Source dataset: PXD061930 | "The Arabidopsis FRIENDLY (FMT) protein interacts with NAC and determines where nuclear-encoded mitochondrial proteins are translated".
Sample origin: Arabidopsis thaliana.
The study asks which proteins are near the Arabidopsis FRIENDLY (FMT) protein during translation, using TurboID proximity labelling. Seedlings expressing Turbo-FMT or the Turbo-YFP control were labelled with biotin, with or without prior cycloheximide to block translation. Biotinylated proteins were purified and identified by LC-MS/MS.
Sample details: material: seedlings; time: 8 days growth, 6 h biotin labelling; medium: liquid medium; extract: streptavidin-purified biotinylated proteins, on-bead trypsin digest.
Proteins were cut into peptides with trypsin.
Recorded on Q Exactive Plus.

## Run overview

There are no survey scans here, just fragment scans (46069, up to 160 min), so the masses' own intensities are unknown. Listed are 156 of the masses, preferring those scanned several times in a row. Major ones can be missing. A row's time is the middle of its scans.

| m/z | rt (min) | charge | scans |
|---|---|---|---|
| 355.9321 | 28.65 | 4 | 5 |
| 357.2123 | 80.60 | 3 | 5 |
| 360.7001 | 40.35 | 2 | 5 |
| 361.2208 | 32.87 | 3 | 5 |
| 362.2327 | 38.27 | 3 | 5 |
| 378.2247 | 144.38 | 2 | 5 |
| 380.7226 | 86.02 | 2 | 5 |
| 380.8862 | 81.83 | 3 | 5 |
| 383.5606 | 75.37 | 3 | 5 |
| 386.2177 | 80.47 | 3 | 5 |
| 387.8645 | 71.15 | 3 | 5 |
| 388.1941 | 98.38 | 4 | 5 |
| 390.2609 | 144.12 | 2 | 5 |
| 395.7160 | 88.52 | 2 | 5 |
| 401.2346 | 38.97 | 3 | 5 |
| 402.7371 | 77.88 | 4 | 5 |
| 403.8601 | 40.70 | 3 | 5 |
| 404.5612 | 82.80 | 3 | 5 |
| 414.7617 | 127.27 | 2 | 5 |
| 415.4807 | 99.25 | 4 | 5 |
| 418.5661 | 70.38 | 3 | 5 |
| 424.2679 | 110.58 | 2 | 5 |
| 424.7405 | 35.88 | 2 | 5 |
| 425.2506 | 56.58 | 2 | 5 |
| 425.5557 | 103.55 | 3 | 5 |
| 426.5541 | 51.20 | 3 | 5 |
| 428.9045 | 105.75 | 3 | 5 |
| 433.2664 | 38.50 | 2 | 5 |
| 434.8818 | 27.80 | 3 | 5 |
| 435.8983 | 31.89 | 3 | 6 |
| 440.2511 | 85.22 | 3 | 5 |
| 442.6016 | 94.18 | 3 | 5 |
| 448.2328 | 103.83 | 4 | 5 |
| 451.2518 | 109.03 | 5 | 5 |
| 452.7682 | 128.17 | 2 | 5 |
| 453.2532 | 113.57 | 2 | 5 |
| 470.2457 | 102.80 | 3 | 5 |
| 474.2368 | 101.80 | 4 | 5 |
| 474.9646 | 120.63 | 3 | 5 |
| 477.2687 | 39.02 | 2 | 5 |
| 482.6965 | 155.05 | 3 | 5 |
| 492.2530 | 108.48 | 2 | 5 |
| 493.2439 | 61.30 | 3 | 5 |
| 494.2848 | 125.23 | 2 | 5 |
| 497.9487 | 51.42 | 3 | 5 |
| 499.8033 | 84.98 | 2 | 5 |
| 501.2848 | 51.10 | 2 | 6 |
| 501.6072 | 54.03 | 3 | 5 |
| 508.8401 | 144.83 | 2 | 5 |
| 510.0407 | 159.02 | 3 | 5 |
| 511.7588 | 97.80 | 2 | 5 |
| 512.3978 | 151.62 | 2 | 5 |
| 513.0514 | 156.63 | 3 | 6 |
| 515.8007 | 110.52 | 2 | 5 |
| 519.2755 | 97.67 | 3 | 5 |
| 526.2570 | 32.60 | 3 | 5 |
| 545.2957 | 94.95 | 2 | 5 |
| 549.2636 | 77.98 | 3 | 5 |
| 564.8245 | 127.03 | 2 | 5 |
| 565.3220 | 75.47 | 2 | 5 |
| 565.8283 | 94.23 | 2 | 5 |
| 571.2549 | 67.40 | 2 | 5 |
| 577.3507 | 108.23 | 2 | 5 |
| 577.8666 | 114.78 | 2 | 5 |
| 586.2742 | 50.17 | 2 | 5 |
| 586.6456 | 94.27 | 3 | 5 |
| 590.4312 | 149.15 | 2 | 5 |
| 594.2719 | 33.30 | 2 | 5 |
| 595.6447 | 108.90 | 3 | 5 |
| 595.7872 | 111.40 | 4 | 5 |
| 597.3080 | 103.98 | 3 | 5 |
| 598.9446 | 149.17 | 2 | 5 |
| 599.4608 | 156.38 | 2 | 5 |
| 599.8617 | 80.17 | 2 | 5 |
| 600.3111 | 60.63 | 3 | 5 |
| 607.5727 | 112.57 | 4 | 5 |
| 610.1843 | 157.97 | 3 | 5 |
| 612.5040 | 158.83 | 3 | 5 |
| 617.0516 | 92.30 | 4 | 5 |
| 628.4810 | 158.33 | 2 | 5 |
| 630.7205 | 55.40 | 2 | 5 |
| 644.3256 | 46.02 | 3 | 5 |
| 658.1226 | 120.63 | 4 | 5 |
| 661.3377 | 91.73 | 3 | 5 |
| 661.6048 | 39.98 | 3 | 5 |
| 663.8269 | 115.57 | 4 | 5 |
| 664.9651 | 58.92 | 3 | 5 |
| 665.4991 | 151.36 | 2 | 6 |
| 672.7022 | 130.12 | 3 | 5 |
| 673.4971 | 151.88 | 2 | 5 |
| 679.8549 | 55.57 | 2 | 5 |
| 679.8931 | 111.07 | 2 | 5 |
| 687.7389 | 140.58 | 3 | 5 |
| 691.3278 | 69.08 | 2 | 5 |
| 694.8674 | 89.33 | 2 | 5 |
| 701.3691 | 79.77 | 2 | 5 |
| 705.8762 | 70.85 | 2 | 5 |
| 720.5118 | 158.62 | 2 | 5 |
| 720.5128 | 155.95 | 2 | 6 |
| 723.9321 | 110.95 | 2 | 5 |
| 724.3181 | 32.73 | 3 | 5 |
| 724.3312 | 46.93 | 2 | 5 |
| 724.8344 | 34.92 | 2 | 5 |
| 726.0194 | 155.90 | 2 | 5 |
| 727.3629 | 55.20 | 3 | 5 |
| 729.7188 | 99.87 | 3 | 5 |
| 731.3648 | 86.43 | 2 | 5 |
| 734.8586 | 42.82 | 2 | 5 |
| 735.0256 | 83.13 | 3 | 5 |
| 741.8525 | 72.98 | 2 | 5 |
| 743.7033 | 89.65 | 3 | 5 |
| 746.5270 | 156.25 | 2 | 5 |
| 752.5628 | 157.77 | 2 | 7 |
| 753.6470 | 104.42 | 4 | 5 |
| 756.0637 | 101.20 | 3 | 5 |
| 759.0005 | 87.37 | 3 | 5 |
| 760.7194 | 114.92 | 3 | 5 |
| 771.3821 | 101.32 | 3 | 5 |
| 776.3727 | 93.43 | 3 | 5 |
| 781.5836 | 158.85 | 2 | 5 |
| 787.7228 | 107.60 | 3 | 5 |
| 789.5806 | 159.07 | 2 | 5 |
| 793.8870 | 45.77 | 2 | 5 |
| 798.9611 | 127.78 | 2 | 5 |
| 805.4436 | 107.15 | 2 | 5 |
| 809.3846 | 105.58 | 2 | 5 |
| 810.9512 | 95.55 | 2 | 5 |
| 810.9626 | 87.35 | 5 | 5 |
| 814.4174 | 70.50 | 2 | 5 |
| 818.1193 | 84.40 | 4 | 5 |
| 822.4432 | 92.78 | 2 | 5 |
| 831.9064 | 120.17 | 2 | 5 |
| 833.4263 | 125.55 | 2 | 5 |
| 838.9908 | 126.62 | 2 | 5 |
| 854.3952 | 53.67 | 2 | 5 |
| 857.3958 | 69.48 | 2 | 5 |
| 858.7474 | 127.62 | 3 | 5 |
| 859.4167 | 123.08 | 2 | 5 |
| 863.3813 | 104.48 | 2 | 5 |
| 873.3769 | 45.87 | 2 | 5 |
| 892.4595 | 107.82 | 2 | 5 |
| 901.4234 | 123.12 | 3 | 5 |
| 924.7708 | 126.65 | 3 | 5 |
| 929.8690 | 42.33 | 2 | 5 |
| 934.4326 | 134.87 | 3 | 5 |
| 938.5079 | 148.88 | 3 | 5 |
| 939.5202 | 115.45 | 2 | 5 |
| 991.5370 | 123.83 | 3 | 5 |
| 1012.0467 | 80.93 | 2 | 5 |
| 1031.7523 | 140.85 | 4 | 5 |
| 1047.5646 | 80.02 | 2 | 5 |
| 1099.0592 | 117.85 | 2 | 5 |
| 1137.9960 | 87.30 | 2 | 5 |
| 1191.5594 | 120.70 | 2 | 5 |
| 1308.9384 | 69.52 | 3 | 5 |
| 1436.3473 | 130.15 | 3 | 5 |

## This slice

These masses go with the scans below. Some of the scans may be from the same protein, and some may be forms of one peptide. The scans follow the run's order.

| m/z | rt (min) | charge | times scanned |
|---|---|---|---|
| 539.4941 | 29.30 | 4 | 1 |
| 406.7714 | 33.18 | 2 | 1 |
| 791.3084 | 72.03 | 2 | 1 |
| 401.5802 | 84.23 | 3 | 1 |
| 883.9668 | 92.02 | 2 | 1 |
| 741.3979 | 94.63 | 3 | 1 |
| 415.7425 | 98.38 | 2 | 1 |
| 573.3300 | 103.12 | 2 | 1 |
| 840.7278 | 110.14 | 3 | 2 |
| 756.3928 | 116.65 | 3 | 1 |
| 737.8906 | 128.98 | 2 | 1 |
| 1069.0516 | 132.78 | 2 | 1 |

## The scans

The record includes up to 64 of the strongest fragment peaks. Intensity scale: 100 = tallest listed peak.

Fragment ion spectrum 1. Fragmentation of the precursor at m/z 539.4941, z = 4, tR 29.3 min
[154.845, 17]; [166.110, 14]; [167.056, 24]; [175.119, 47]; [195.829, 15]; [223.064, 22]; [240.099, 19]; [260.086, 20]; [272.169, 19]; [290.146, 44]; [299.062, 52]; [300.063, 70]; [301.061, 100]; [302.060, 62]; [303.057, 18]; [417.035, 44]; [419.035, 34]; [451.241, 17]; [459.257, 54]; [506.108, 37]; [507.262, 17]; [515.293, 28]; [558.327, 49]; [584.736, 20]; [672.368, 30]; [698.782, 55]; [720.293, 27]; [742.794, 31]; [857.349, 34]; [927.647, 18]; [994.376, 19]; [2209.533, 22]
Peptide: KSGVSVNSGGNSSHHSNNDDR (good, 90%)
From: Putative clathrin assembly protein At2g25430 (At2g25430, Q8LF20)
Ion assignments:
mz,ion
175.119,y1
290.146,y2
720.293,y6
857.349,y7
584.736,y10++
698.782,y13++
459.257,b5
558.327,b6
672.368,b7

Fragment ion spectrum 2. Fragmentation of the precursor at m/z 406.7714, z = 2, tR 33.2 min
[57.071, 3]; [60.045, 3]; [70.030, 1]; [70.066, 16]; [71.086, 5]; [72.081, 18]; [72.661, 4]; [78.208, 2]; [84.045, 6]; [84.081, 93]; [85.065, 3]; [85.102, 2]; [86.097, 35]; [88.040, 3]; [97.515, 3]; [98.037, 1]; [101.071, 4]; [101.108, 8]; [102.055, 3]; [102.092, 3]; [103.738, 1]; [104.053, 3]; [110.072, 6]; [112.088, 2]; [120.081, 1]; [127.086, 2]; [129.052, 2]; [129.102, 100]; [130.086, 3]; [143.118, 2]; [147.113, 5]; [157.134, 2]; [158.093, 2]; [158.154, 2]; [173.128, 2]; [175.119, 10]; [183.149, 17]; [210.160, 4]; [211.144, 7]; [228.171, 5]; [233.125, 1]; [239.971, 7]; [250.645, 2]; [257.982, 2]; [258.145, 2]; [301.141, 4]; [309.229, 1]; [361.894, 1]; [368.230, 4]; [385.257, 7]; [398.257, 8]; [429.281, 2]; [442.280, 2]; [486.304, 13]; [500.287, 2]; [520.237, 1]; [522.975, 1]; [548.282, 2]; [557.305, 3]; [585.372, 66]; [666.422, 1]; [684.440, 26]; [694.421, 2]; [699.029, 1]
Peptide: KVVTPLR (good, 90%)
From: Putative clathrin assembly protein At2g25430 (At2g25430, Q8LF20)
Ion assignments:
mz,ion
175.119,y1
385.257,y3
486.304,y4
585.372,y5
684.440,y6
228.171,b2
158.093,y1-NH3
368.230,y3-NH3
210.160,b2-H2O
211.144,b2-NH3
309.229,b3-H2O
101.108,a1
398.257,precursor-NH3++
70.066,imm. P
72.081,imm. V
84.081,imm. K-NH3
86.097,imm. L/I
112.088,imm. R-NH3

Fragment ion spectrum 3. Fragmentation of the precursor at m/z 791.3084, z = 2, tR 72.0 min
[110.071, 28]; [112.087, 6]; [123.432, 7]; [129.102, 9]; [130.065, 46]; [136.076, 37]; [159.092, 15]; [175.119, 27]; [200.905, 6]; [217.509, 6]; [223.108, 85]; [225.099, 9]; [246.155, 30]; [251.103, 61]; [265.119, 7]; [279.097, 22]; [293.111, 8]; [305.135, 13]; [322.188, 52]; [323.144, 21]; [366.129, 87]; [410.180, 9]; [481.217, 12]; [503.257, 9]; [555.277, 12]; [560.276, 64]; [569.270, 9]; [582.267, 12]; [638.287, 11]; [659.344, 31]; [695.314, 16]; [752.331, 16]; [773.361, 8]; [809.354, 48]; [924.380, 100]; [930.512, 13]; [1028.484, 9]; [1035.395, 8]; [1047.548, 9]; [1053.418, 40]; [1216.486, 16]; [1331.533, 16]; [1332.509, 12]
Peptide: SYDYEN(deam)GGGGGSDFR (firm, 99%)
From: Putative clathrin assembly protein At2g25430 (At2g25430, Q8LF20)
Ion assignments:
mz,ion
175.119,y1
322.188,y2
638.287,y6
695.314,y7
752.331,y8
809.354,y9
924.380,y10
1053.418,y11
1216.486,y12
251.103,b2
366.129,b3
223.108,a2
265.119,internal YE-CO
279.097,internal YD
293.111,internal YE
112.087,imm. R-NH3
136.076,imm. Y

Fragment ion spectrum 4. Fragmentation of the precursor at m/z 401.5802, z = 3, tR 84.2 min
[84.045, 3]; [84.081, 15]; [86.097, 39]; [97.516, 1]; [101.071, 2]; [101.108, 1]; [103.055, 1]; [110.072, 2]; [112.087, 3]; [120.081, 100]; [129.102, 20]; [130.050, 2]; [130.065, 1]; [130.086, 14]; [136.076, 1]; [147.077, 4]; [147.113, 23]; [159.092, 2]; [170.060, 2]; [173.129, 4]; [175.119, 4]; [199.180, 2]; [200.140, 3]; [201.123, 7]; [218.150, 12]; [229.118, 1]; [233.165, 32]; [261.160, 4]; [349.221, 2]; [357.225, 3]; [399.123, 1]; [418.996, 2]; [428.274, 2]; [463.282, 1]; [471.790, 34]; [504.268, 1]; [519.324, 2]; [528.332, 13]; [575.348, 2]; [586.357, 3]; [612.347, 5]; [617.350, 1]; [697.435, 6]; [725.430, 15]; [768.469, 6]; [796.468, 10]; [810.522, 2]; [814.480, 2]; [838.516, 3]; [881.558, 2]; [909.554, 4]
Peptide: FLSLRPTGLAK (firm, 99%)
From: Putative clathrin assembly protein At2g25430 (At2g25430, Q8LF20)
Ion assignments:
mz,ion
147.113,y1
218.150,y2
586.357,y6
428.274,y8++
471.790,y9++
528.332,y10++
261.160,b2
129.102,y1-H2O
130.086,y1-NH3
200.140,y2-H2O
201.123,y2-NH3
725.430,y7-NH3
838.516,y8-NH3
519.324,y10-H2O++
233.165,a2
357.225,internal SLR
84.081,imm. K-NH3
86.097,imm. L/I
101.108,imm. K
112.087,imm. R-NH3
120.081,imm. F

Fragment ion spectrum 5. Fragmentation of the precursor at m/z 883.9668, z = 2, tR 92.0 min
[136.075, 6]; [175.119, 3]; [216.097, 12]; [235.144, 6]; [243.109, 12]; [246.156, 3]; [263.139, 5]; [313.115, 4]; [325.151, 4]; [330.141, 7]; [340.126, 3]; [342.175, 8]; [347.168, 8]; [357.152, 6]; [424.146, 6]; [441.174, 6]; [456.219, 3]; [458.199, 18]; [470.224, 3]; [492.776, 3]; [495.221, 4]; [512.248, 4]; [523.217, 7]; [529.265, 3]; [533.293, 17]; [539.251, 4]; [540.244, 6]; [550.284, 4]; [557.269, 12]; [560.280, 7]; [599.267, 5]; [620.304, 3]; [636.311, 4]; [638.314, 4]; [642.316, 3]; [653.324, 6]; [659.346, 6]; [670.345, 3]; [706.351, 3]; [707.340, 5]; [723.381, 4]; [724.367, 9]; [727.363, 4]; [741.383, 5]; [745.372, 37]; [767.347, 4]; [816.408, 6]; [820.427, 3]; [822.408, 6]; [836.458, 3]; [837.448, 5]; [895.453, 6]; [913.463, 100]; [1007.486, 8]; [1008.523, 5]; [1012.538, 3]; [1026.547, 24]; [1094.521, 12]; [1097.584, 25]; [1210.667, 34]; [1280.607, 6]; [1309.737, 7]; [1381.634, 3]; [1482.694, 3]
Peptide: TNNQVLALPAPDGTVEK (firm, 99%)
From: Putative clathrin assembly protein At2g25430 (At2g25430, Q8LF20)
Ion assignments:
mz,ion
533.293,y5
745.372,y7
816.408,y8
913.463,y9
1026.547,y10
1097.584,y11
1210.667,y12
1309.737,y13
216.097,b2
330.141,b3
458.199,b4
557.269,b5
670.345,b6
741.383,b7
727.363,y7-H2O
895.453,y9-H2O
313.115,b3-NH3
441.174,b4-NH3
540.244,b5-NH3
653.324,b6-NH3
723.381,b7-H2O
724.367,b7-NH3
836.458,b8-H2O
837.448,b8-NH3
243.109,internal NQ
342.175,internal NQV
357.152,internal NNQ
456.219,internal NNQV
470.224,internal PDGTV
599.267,internal PDGTVE

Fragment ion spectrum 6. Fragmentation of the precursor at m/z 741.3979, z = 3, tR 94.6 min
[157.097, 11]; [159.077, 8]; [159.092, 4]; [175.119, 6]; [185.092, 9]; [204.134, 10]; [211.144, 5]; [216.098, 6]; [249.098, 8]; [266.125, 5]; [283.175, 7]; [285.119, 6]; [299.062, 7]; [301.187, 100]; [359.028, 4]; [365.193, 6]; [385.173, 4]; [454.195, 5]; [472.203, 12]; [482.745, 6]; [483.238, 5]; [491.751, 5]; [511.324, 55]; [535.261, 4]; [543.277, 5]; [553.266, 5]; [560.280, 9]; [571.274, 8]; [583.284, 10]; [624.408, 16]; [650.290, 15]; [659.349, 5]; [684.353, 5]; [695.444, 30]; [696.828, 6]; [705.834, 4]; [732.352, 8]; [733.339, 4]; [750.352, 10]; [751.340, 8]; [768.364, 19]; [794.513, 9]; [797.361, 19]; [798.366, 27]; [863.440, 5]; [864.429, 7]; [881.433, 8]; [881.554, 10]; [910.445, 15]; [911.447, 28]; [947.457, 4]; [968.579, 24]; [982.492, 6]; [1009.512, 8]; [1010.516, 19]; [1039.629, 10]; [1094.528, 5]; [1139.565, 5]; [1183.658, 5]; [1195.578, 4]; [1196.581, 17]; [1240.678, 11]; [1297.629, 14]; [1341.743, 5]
Peptide: QHVSTSQLTGGSASSVALPLPGK (firm, 99%)
From: Putative clathrin assembly protein At2g25430 (At2g25430, Q8LF20)
Ion assignments:
mz,ion
204.134,y2
301.187,y3
511.324,y5
624.408,y6
695.444,y7
794.513,y8
881.554,y9
968.579,y10
1183.658,y13
1240.678,y14
1341.743,y15
266.125,b2
365.193,b3
553.266,b5
768.364,b7
982.492,b9
491.751,b9++
283.175,y3-H2O
249.098,b2-NH3
535.261,b5-H2O
750.352,b7-H2O
751.340,b7-NH3
863.440,b8-H2O
864.429,b8-NH3
482.745,b9-H2O++
483.238,b9-NH3++
583.284,b12-H2O++
705.834,b15-H2O++
159.077,internal TG
211.144,internal LP
216.098,internal SQ
Probable second peptide in the scan: SPTGEVIFGGETMR (2+), giving y1 175.119, b2 185.092, b5 472.203, b6 571.274, y6 650.290, b7 684.353, y7 797.361, y8 910.445, y9 1009.512, y11 1195.578

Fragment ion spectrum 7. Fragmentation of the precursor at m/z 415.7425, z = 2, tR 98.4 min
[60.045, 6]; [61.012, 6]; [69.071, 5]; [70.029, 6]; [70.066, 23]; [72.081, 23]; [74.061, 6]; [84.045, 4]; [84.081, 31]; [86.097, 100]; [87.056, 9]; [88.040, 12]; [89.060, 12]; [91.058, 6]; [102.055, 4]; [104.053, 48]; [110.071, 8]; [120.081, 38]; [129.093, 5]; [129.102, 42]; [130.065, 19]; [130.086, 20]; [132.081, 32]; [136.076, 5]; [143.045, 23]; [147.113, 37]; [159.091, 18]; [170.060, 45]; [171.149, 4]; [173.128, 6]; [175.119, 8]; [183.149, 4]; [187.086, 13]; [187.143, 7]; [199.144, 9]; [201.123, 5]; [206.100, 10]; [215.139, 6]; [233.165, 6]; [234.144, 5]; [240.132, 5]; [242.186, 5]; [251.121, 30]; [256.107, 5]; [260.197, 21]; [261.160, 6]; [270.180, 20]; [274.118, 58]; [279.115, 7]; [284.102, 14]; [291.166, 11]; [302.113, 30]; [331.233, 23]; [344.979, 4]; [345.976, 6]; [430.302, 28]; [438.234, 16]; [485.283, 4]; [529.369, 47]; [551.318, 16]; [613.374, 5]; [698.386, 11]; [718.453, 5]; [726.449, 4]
Peptide: DWVVALK (firm, 98%)
From: Putative clathrin assembly protein At2g25430 (At2g25430, Q8LF20)
Ion assignments:
mz,ion
147.113,y1
260.197,y2
331.233,y3
430.302,y4
529.369,y5
302.113,b2
129.102,y1-H2O
130.086,y1-NH3
242.186,y2-H2O
284.102,b2-H2O
88.040,a1
274.118,a2
171.149,internal VV-CO
199.144,internal VV
270.180,internal VVA
72.081,imm. V
84.081,imm. K-NH3
86.097,imm. L/I
159.091,imm. W
Probable second peptide in the scan: MFLFGSK (2+), giving y2 234.144, b2 279.115, y3 291.166, y4 438.234, y5 551.318, y6 698.386

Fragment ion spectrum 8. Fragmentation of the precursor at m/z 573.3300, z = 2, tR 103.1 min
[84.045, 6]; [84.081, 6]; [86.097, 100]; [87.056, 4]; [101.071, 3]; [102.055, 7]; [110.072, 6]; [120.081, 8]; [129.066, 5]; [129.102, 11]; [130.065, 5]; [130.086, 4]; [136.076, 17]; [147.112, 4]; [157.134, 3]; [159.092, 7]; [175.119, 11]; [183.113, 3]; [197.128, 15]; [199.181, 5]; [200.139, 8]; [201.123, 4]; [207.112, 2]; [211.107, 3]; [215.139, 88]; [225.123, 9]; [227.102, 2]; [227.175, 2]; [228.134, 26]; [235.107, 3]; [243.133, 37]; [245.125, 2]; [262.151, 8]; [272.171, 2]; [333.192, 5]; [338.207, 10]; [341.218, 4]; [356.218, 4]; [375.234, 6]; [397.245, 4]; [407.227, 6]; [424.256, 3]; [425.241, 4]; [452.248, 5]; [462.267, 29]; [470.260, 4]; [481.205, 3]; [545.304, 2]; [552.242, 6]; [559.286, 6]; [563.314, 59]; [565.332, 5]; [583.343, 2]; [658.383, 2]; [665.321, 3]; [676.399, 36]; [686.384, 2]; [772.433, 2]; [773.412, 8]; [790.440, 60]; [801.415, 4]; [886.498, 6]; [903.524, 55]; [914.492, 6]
Peptide: EILNLTSLSR (firm, 99%)
From: Putative clathrin assembly protein At2g25430 (At2g25430, Q8LF20)
Ion assignments:
mz,ion
175.119,y1
262.151,y2
375.234,y3
462.267,y4
563.314,y5
676.399,y6
790.440,y7
903.524,y8
243.133,b2
356.218,b3
470.260,b4
583.343,b5
245.125,y2-NH3
545.304,y5-H2O
658.383,y6-H2O
772.433,y7-H2O
773.412,y7-NH3
886.498,y8-NH3
225.123,b2-H2O
338.207,b3-H2O
452.248,b4-H2O
565.332,b5-H2O
102.055,a1
215.139,a2
183.113,internal SL-H2O
199.181,internal IL-CO
200.139,internal LN-CO
201.123,internal SL
227.175,internal IL
228.134,internal LN
341.218,internal ILN
84.045,imm. E-H2O
86.097,imm. L/I
87.056,imm. N
Probable second peptide in the scan: DLHDAIASGNYPEWK (3+), giving y1 147.112, y2 333.192, b4 481.205, b5 552.242, y4 559.286, b6 665.321

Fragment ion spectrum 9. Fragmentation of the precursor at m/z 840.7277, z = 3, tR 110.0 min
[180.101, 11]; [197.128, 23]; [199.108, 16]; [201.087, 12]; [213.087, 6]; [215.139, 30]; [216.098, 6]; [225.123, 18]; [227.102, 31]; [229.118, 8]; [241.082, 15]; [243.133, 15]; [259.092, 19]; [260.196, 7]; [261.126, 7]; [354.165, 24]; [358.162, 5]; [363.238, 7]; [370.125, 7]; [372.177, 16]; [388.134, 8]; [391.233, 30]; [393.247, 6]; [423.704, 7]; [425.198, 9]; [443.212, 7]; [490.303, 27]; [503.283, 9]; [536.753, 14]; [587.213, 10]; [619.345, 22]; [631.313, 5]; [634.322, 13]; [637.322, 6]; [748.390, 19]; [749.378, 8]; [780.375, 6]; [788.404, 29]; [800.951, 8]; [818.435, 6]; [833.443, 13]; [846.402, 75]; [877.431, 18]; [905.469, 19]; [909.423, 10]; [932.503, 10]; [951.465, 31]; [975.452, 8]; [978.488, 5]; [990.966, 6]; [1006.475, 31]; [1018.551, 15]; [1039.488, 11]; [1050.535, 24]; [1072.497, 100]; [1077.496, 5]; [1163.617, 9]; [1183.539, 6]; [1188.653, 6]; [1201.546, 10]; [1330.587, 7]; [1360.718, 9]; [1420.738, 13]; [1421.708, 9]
Peptide: EIEAPPPVVEEEEPEPDMNEIK (firm, 99%)
From: Putative clathrin assembly protein At2g25430 (At2g25430, Q8LF20)
Ion assignments:
mz,ion
260.196,y2
503.283,y4
634.322,y5
846.402,y7
423.704,y7++
975.452,y8
1072.497,y9
536.753,y9++
1201.546,y10
1330.587,y11
990.966,y17++
1039.488,y18++
243.133,b2
372.177,b3
443.212,b4
637.322,b6
833.443,b8
932.503,b9
1183.539,y10-H2O
225.123,b2-H2O
354.165,b3-H2O
425.198,b4-H2O
215.139,a2
197.128,internal PV
199.108,internal EP-CO
201.087,internal EA
213.087,internal PD
227.102,internal EP
229.118,internal VE
241.082,internal EE-H2O
259.092,internal EE
358.162,internal VEE
370.125,internal EEE-H2O
388.134,internal EEE
391.233,internal PPPV
393.247,internal PPVV
490.303,internal PPPVV
587.213,internal PDMNE
619.345,internal PPPVVE

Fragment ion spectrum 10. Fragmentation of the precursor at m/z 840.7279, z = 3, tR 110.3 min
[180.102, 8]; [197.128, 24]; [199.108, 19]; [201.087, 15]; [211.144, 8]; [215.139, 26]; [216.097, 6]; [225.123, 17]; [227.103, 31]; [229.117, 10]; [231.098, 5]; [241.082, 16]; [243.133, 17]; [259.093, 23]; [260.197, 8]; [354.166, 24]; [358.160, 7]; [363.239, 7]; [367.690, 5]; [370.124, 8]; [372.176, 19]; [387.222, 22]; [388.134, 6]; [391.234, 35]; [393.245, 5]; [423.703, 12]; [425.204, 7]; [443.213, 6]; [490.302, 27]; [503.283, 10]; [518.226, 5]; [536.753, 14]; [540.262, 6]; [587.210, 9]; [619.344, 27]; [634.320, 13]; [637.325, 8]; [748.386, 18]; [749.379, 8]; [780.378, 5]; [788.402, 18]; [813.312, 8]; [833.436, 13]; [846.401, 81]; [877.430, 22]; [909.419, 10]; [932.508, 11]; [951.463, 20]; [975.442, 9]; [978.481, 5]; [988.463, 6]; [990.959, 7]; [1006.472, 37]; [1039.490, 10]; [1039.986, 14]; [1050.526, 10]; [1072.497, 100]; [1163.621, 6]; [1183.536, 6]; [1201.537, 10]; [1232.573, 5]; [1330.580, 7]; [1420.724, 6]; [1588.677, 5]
Same precursor as scan 9 and at about the same time. Recurring here: scan 9's y7++, y8, y9, y9++, y10, y11, y17++ and y18++.
Peptide: EIEAPPPVVEEEEPEPDMNEIK (firm, 99%)
From: Putative clathrin assembly protein At2g25430 (At2g25430, Q8LF20)
Ion assignments:
mz,ion
260.197,y2
503.283,y4
634.320,y5
846.401,y7
423.703,y7++
975.442,y8
1072.497,y9
536.753,y9++
1201.537,y10
1330.580,y11
1588.677,y13
990.959,y17++
1039.490,y18++
243.133,b2
372.176,b3
443.213,b4
540.262,b5
637.325,b6
833.436,b8
932.508,b9
1183.536,y10-H2O
225.123,b2-H2O
354.166,b3-H2O
425.204,b4-H2O
215.139,a2
197.128,internal PV
199.108,internal EP-CO
201.087,internal EA
227.103,internal EP
229.117,internal VE
231.098,internal EE-CO
241.082,internal EE-H2O
259.093,internal EE
358.160,internal VEE
370.124,internal EEE-H2O
388.134,internal EEE
391.234,internal PPPV
490.302,internal PPPVV
587.210,internal PDMNE
619.344,internal PPPVVE
1039.986,y18++ M+1

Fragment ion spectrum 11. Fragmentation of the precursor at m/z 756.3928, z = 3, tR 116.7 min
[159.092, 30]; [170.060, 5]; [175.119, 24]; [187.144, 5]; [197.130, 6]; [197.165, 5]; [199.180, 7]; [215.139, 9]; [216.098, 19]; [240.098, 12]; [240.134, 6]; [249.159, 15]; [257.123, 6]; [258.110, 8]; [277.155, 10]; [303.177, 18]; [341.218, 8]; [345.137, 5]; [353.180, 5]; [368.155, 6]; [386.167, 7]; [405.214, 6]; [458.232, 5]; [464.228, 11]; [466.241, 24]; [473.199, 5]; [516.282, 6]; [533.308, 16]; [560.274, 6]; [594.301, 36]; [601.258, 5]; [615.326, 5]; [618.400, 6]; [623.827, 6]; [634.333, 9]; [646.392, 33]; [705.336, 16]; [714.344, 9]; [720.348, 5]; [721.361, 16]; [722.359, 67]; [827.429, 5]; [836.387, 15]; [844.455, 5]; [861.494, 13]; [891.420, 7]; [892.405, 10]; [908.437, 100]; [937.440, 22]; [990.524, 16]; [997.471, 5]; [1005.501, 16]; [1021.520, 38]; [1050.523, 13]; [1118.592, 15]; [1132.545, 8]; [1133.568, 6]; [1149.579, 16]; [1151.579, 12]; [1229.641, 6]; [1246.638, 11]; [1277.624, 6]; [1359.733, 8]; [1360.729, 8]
Peptide: KQYLLSQEQQLWQQYQR (firm, 99%)
From: Putative clathrin assembly protein At2g25430 (At2g25430, Q8LF20)
Ion assignments:
mz,ion
175.119,y1
303.177,y2
466.241,y3
594.301,y4
722.359,y5
908.437,y6
1021.520,y7
1149.579,y8
533.308,b4
646.392,b5
990.524,b8
1118.592,b9
1246.638,b10
623.827,b10++
1359.733,b11
705.336,y5-NH3
1132.545,y8-NH3
240.134,b2-NH3
516.282,b4-NH3
844.455,b7-NH3
618.400,a5
216.098,internal SQ
240.098,internal QE-H2O
249.159,internal YL-CO
257.123,internal QQ
258.110,internal QE
277.155,internal YL
368.155,internal QEQ-H2O
386.167,internal QEQ
405.214,internal QYL
473.199,internal SQEQ
159.092,imm. W
1360.729,b11 M+1

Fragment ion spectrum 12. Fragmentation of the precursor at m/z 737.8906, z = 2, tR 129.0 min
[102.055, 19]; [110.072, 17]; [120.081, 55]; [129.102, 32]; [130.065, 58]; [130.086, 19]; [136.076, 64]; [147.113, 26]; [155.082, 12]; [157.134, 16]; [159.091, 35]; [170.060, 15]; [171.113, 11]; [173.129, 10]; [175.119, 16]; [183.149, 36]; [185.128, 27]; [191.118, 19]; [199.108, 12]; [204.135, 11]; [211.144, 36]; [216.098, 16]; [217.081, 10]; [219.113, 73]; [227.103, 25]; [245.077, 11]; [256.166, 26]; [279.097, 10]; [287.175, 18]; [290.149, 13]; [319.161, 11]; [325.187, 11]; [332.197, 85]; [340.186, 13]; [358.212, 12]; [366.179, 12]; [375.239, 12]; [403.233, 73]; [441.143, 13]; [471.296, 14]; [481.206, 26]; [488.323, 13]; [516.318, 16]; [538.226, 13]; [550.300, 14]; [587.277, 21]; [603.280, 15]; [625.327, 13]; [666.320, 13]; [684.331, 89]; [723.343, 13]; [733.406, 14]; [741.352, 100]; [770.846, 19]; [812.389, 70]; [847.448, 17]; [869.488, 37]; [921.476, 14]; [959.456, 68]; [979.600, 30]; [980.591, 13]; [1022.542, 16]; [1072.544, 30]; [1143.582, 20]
Peptide: FALALFAGPPGNN(deam)GK (firm, 98%)
From: Putative clathrin assembly protein At2g25430 (At2g25430, Q8LF20)
Ion assignments:
mz,ion
147.113,y1
204.135,y2
319.161,y3
587.277,y6
684.331,y7
741.352,y8
812.389,y9
959.456,y10
1072.544,y11
1143.582,y12
219.113,b2
332.197,b3
403.233,b4
516.318,b5
129.102,y1-H2O
130.086,y1-NH3
191.118,a2
375.239,a4
488.323,a5
155.082,internal GP
157.134,internal AL-CO
185.128,internal AL
256.166,internal ALA
366.179,internal PPGN
481.206,internal PPGNN(deam)
538.226,internal PPGNN(deam)G
120.081,imm. F

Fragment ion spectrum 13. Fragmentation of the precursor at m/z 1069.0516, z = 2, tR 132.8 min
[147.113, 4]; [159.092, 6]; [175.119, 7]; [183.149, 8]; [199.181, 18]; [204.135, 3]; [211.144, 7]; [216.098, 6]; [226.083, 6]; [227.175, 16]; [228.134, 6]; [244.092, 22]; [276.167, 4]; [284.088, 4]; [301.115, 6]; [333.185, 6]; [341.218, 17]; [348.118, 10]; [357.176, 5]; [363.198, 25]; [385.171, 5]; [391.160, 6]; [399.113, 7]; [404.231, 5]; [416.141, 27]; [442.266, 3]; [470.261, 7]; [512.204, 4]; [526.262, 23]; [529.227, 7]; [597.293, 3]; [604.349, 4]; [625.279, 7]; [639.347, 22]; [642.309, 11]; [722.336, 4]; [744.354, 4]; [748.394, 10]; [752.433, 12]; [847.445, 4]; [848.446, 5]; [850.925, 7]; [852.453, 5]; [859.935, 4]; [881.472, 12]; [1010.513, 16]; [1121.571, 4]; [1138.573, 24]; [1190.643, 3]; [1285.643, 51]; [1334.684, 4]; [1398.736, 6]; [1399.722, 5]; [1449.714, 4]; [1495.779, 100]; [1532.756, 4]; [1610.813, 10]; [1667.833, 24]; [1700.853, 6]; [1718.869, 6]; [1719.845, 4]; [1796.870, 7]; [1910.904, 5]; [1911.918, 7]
Peptide: LLNEGDPIFQEEILYSTR (good, 90%)
From: Putative clathrin assembly protein At2g25430 (At2g25430, Q8LF20)
Ion assignments:
mz,ion
175.119,y1
276.167,y2
363.198,y3
526.262,y4
639.347,y5
752.433,y6
881.472,y7
1010.513,y8
1138.573,y9
1285.643,y10
1398.736,y11
1495.779,y12
748.394,y12++
1610.813,y13
1667.833,y14
1796.870,y15
1910.904,y16
227.175,b2
341.218,b3
470.261,b4
642.309,b6
852.453,b8
625.279,b6-NH3
722.336,b7-NH3
199.181,a2
442.266,a4
183.149,internal PI-CO
211.144,internal PI
216.098,internal NE-CO
226.083,internal NE-H2O
228.134,internal LN
244.092,internal NE
301.115,internal NEG
357.176,internal LNE
416.141,internal NEGD
744.354,internal PIFQEE
1911.918,y16 M+1

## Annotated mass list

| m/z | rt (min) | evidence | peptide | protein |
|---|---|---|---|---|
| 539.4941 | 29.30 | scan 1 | KSGVSVNSGGNSSHHSNNDDR | At2g25430 |
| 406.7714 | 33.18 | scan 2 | KVVTPLR | At2g25430 |
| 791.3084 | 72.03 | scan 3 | SYDYEN(deam)GGGGGSDFR | At2g25430 |
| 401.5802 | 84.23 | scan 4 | FLSLRPTGLAK | At2g25430 |
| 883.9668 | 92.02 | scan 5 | TNNQVLALPAPDGTVEK | At2g25430 |
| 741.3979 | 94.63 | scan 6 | QHVSTSQLTGGSASSVALPLPGK | At2g25430 |
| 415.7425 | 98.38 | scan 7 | DWVVALK | At2g25430 |
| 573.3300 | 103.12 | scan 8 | EILNLTSLSR | At2g25430 |
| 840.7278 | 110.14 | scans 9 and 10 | EIEAPPPVVEEEEPEPDMNEIK | At2g25430 |
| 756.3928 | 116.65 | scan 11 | KQYLLSQEQQLWQQYQR | At2g25430 |
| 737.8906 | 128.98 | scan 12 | FALALFAGPPGNN(deam)GK | At2g25430 |
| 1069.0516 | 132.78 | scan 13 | LLNEGDPIFQEEILYSTR | At2g25430 |

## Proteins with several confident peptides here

- Scans 1, 2, 3, 4, 5, 6, 7, 8, 9, 10, 11, 12 and 13: 12 peptides of Putative clathrin assembly protein At2g25430 (At2g25430, Q8LF20). These scans cover residues 53-62, 81-87, 95-112, 157-177, 192-206, 241-247, 268-278, 387-408, 454-468, 531-570 and 596-612 of its 653 residues.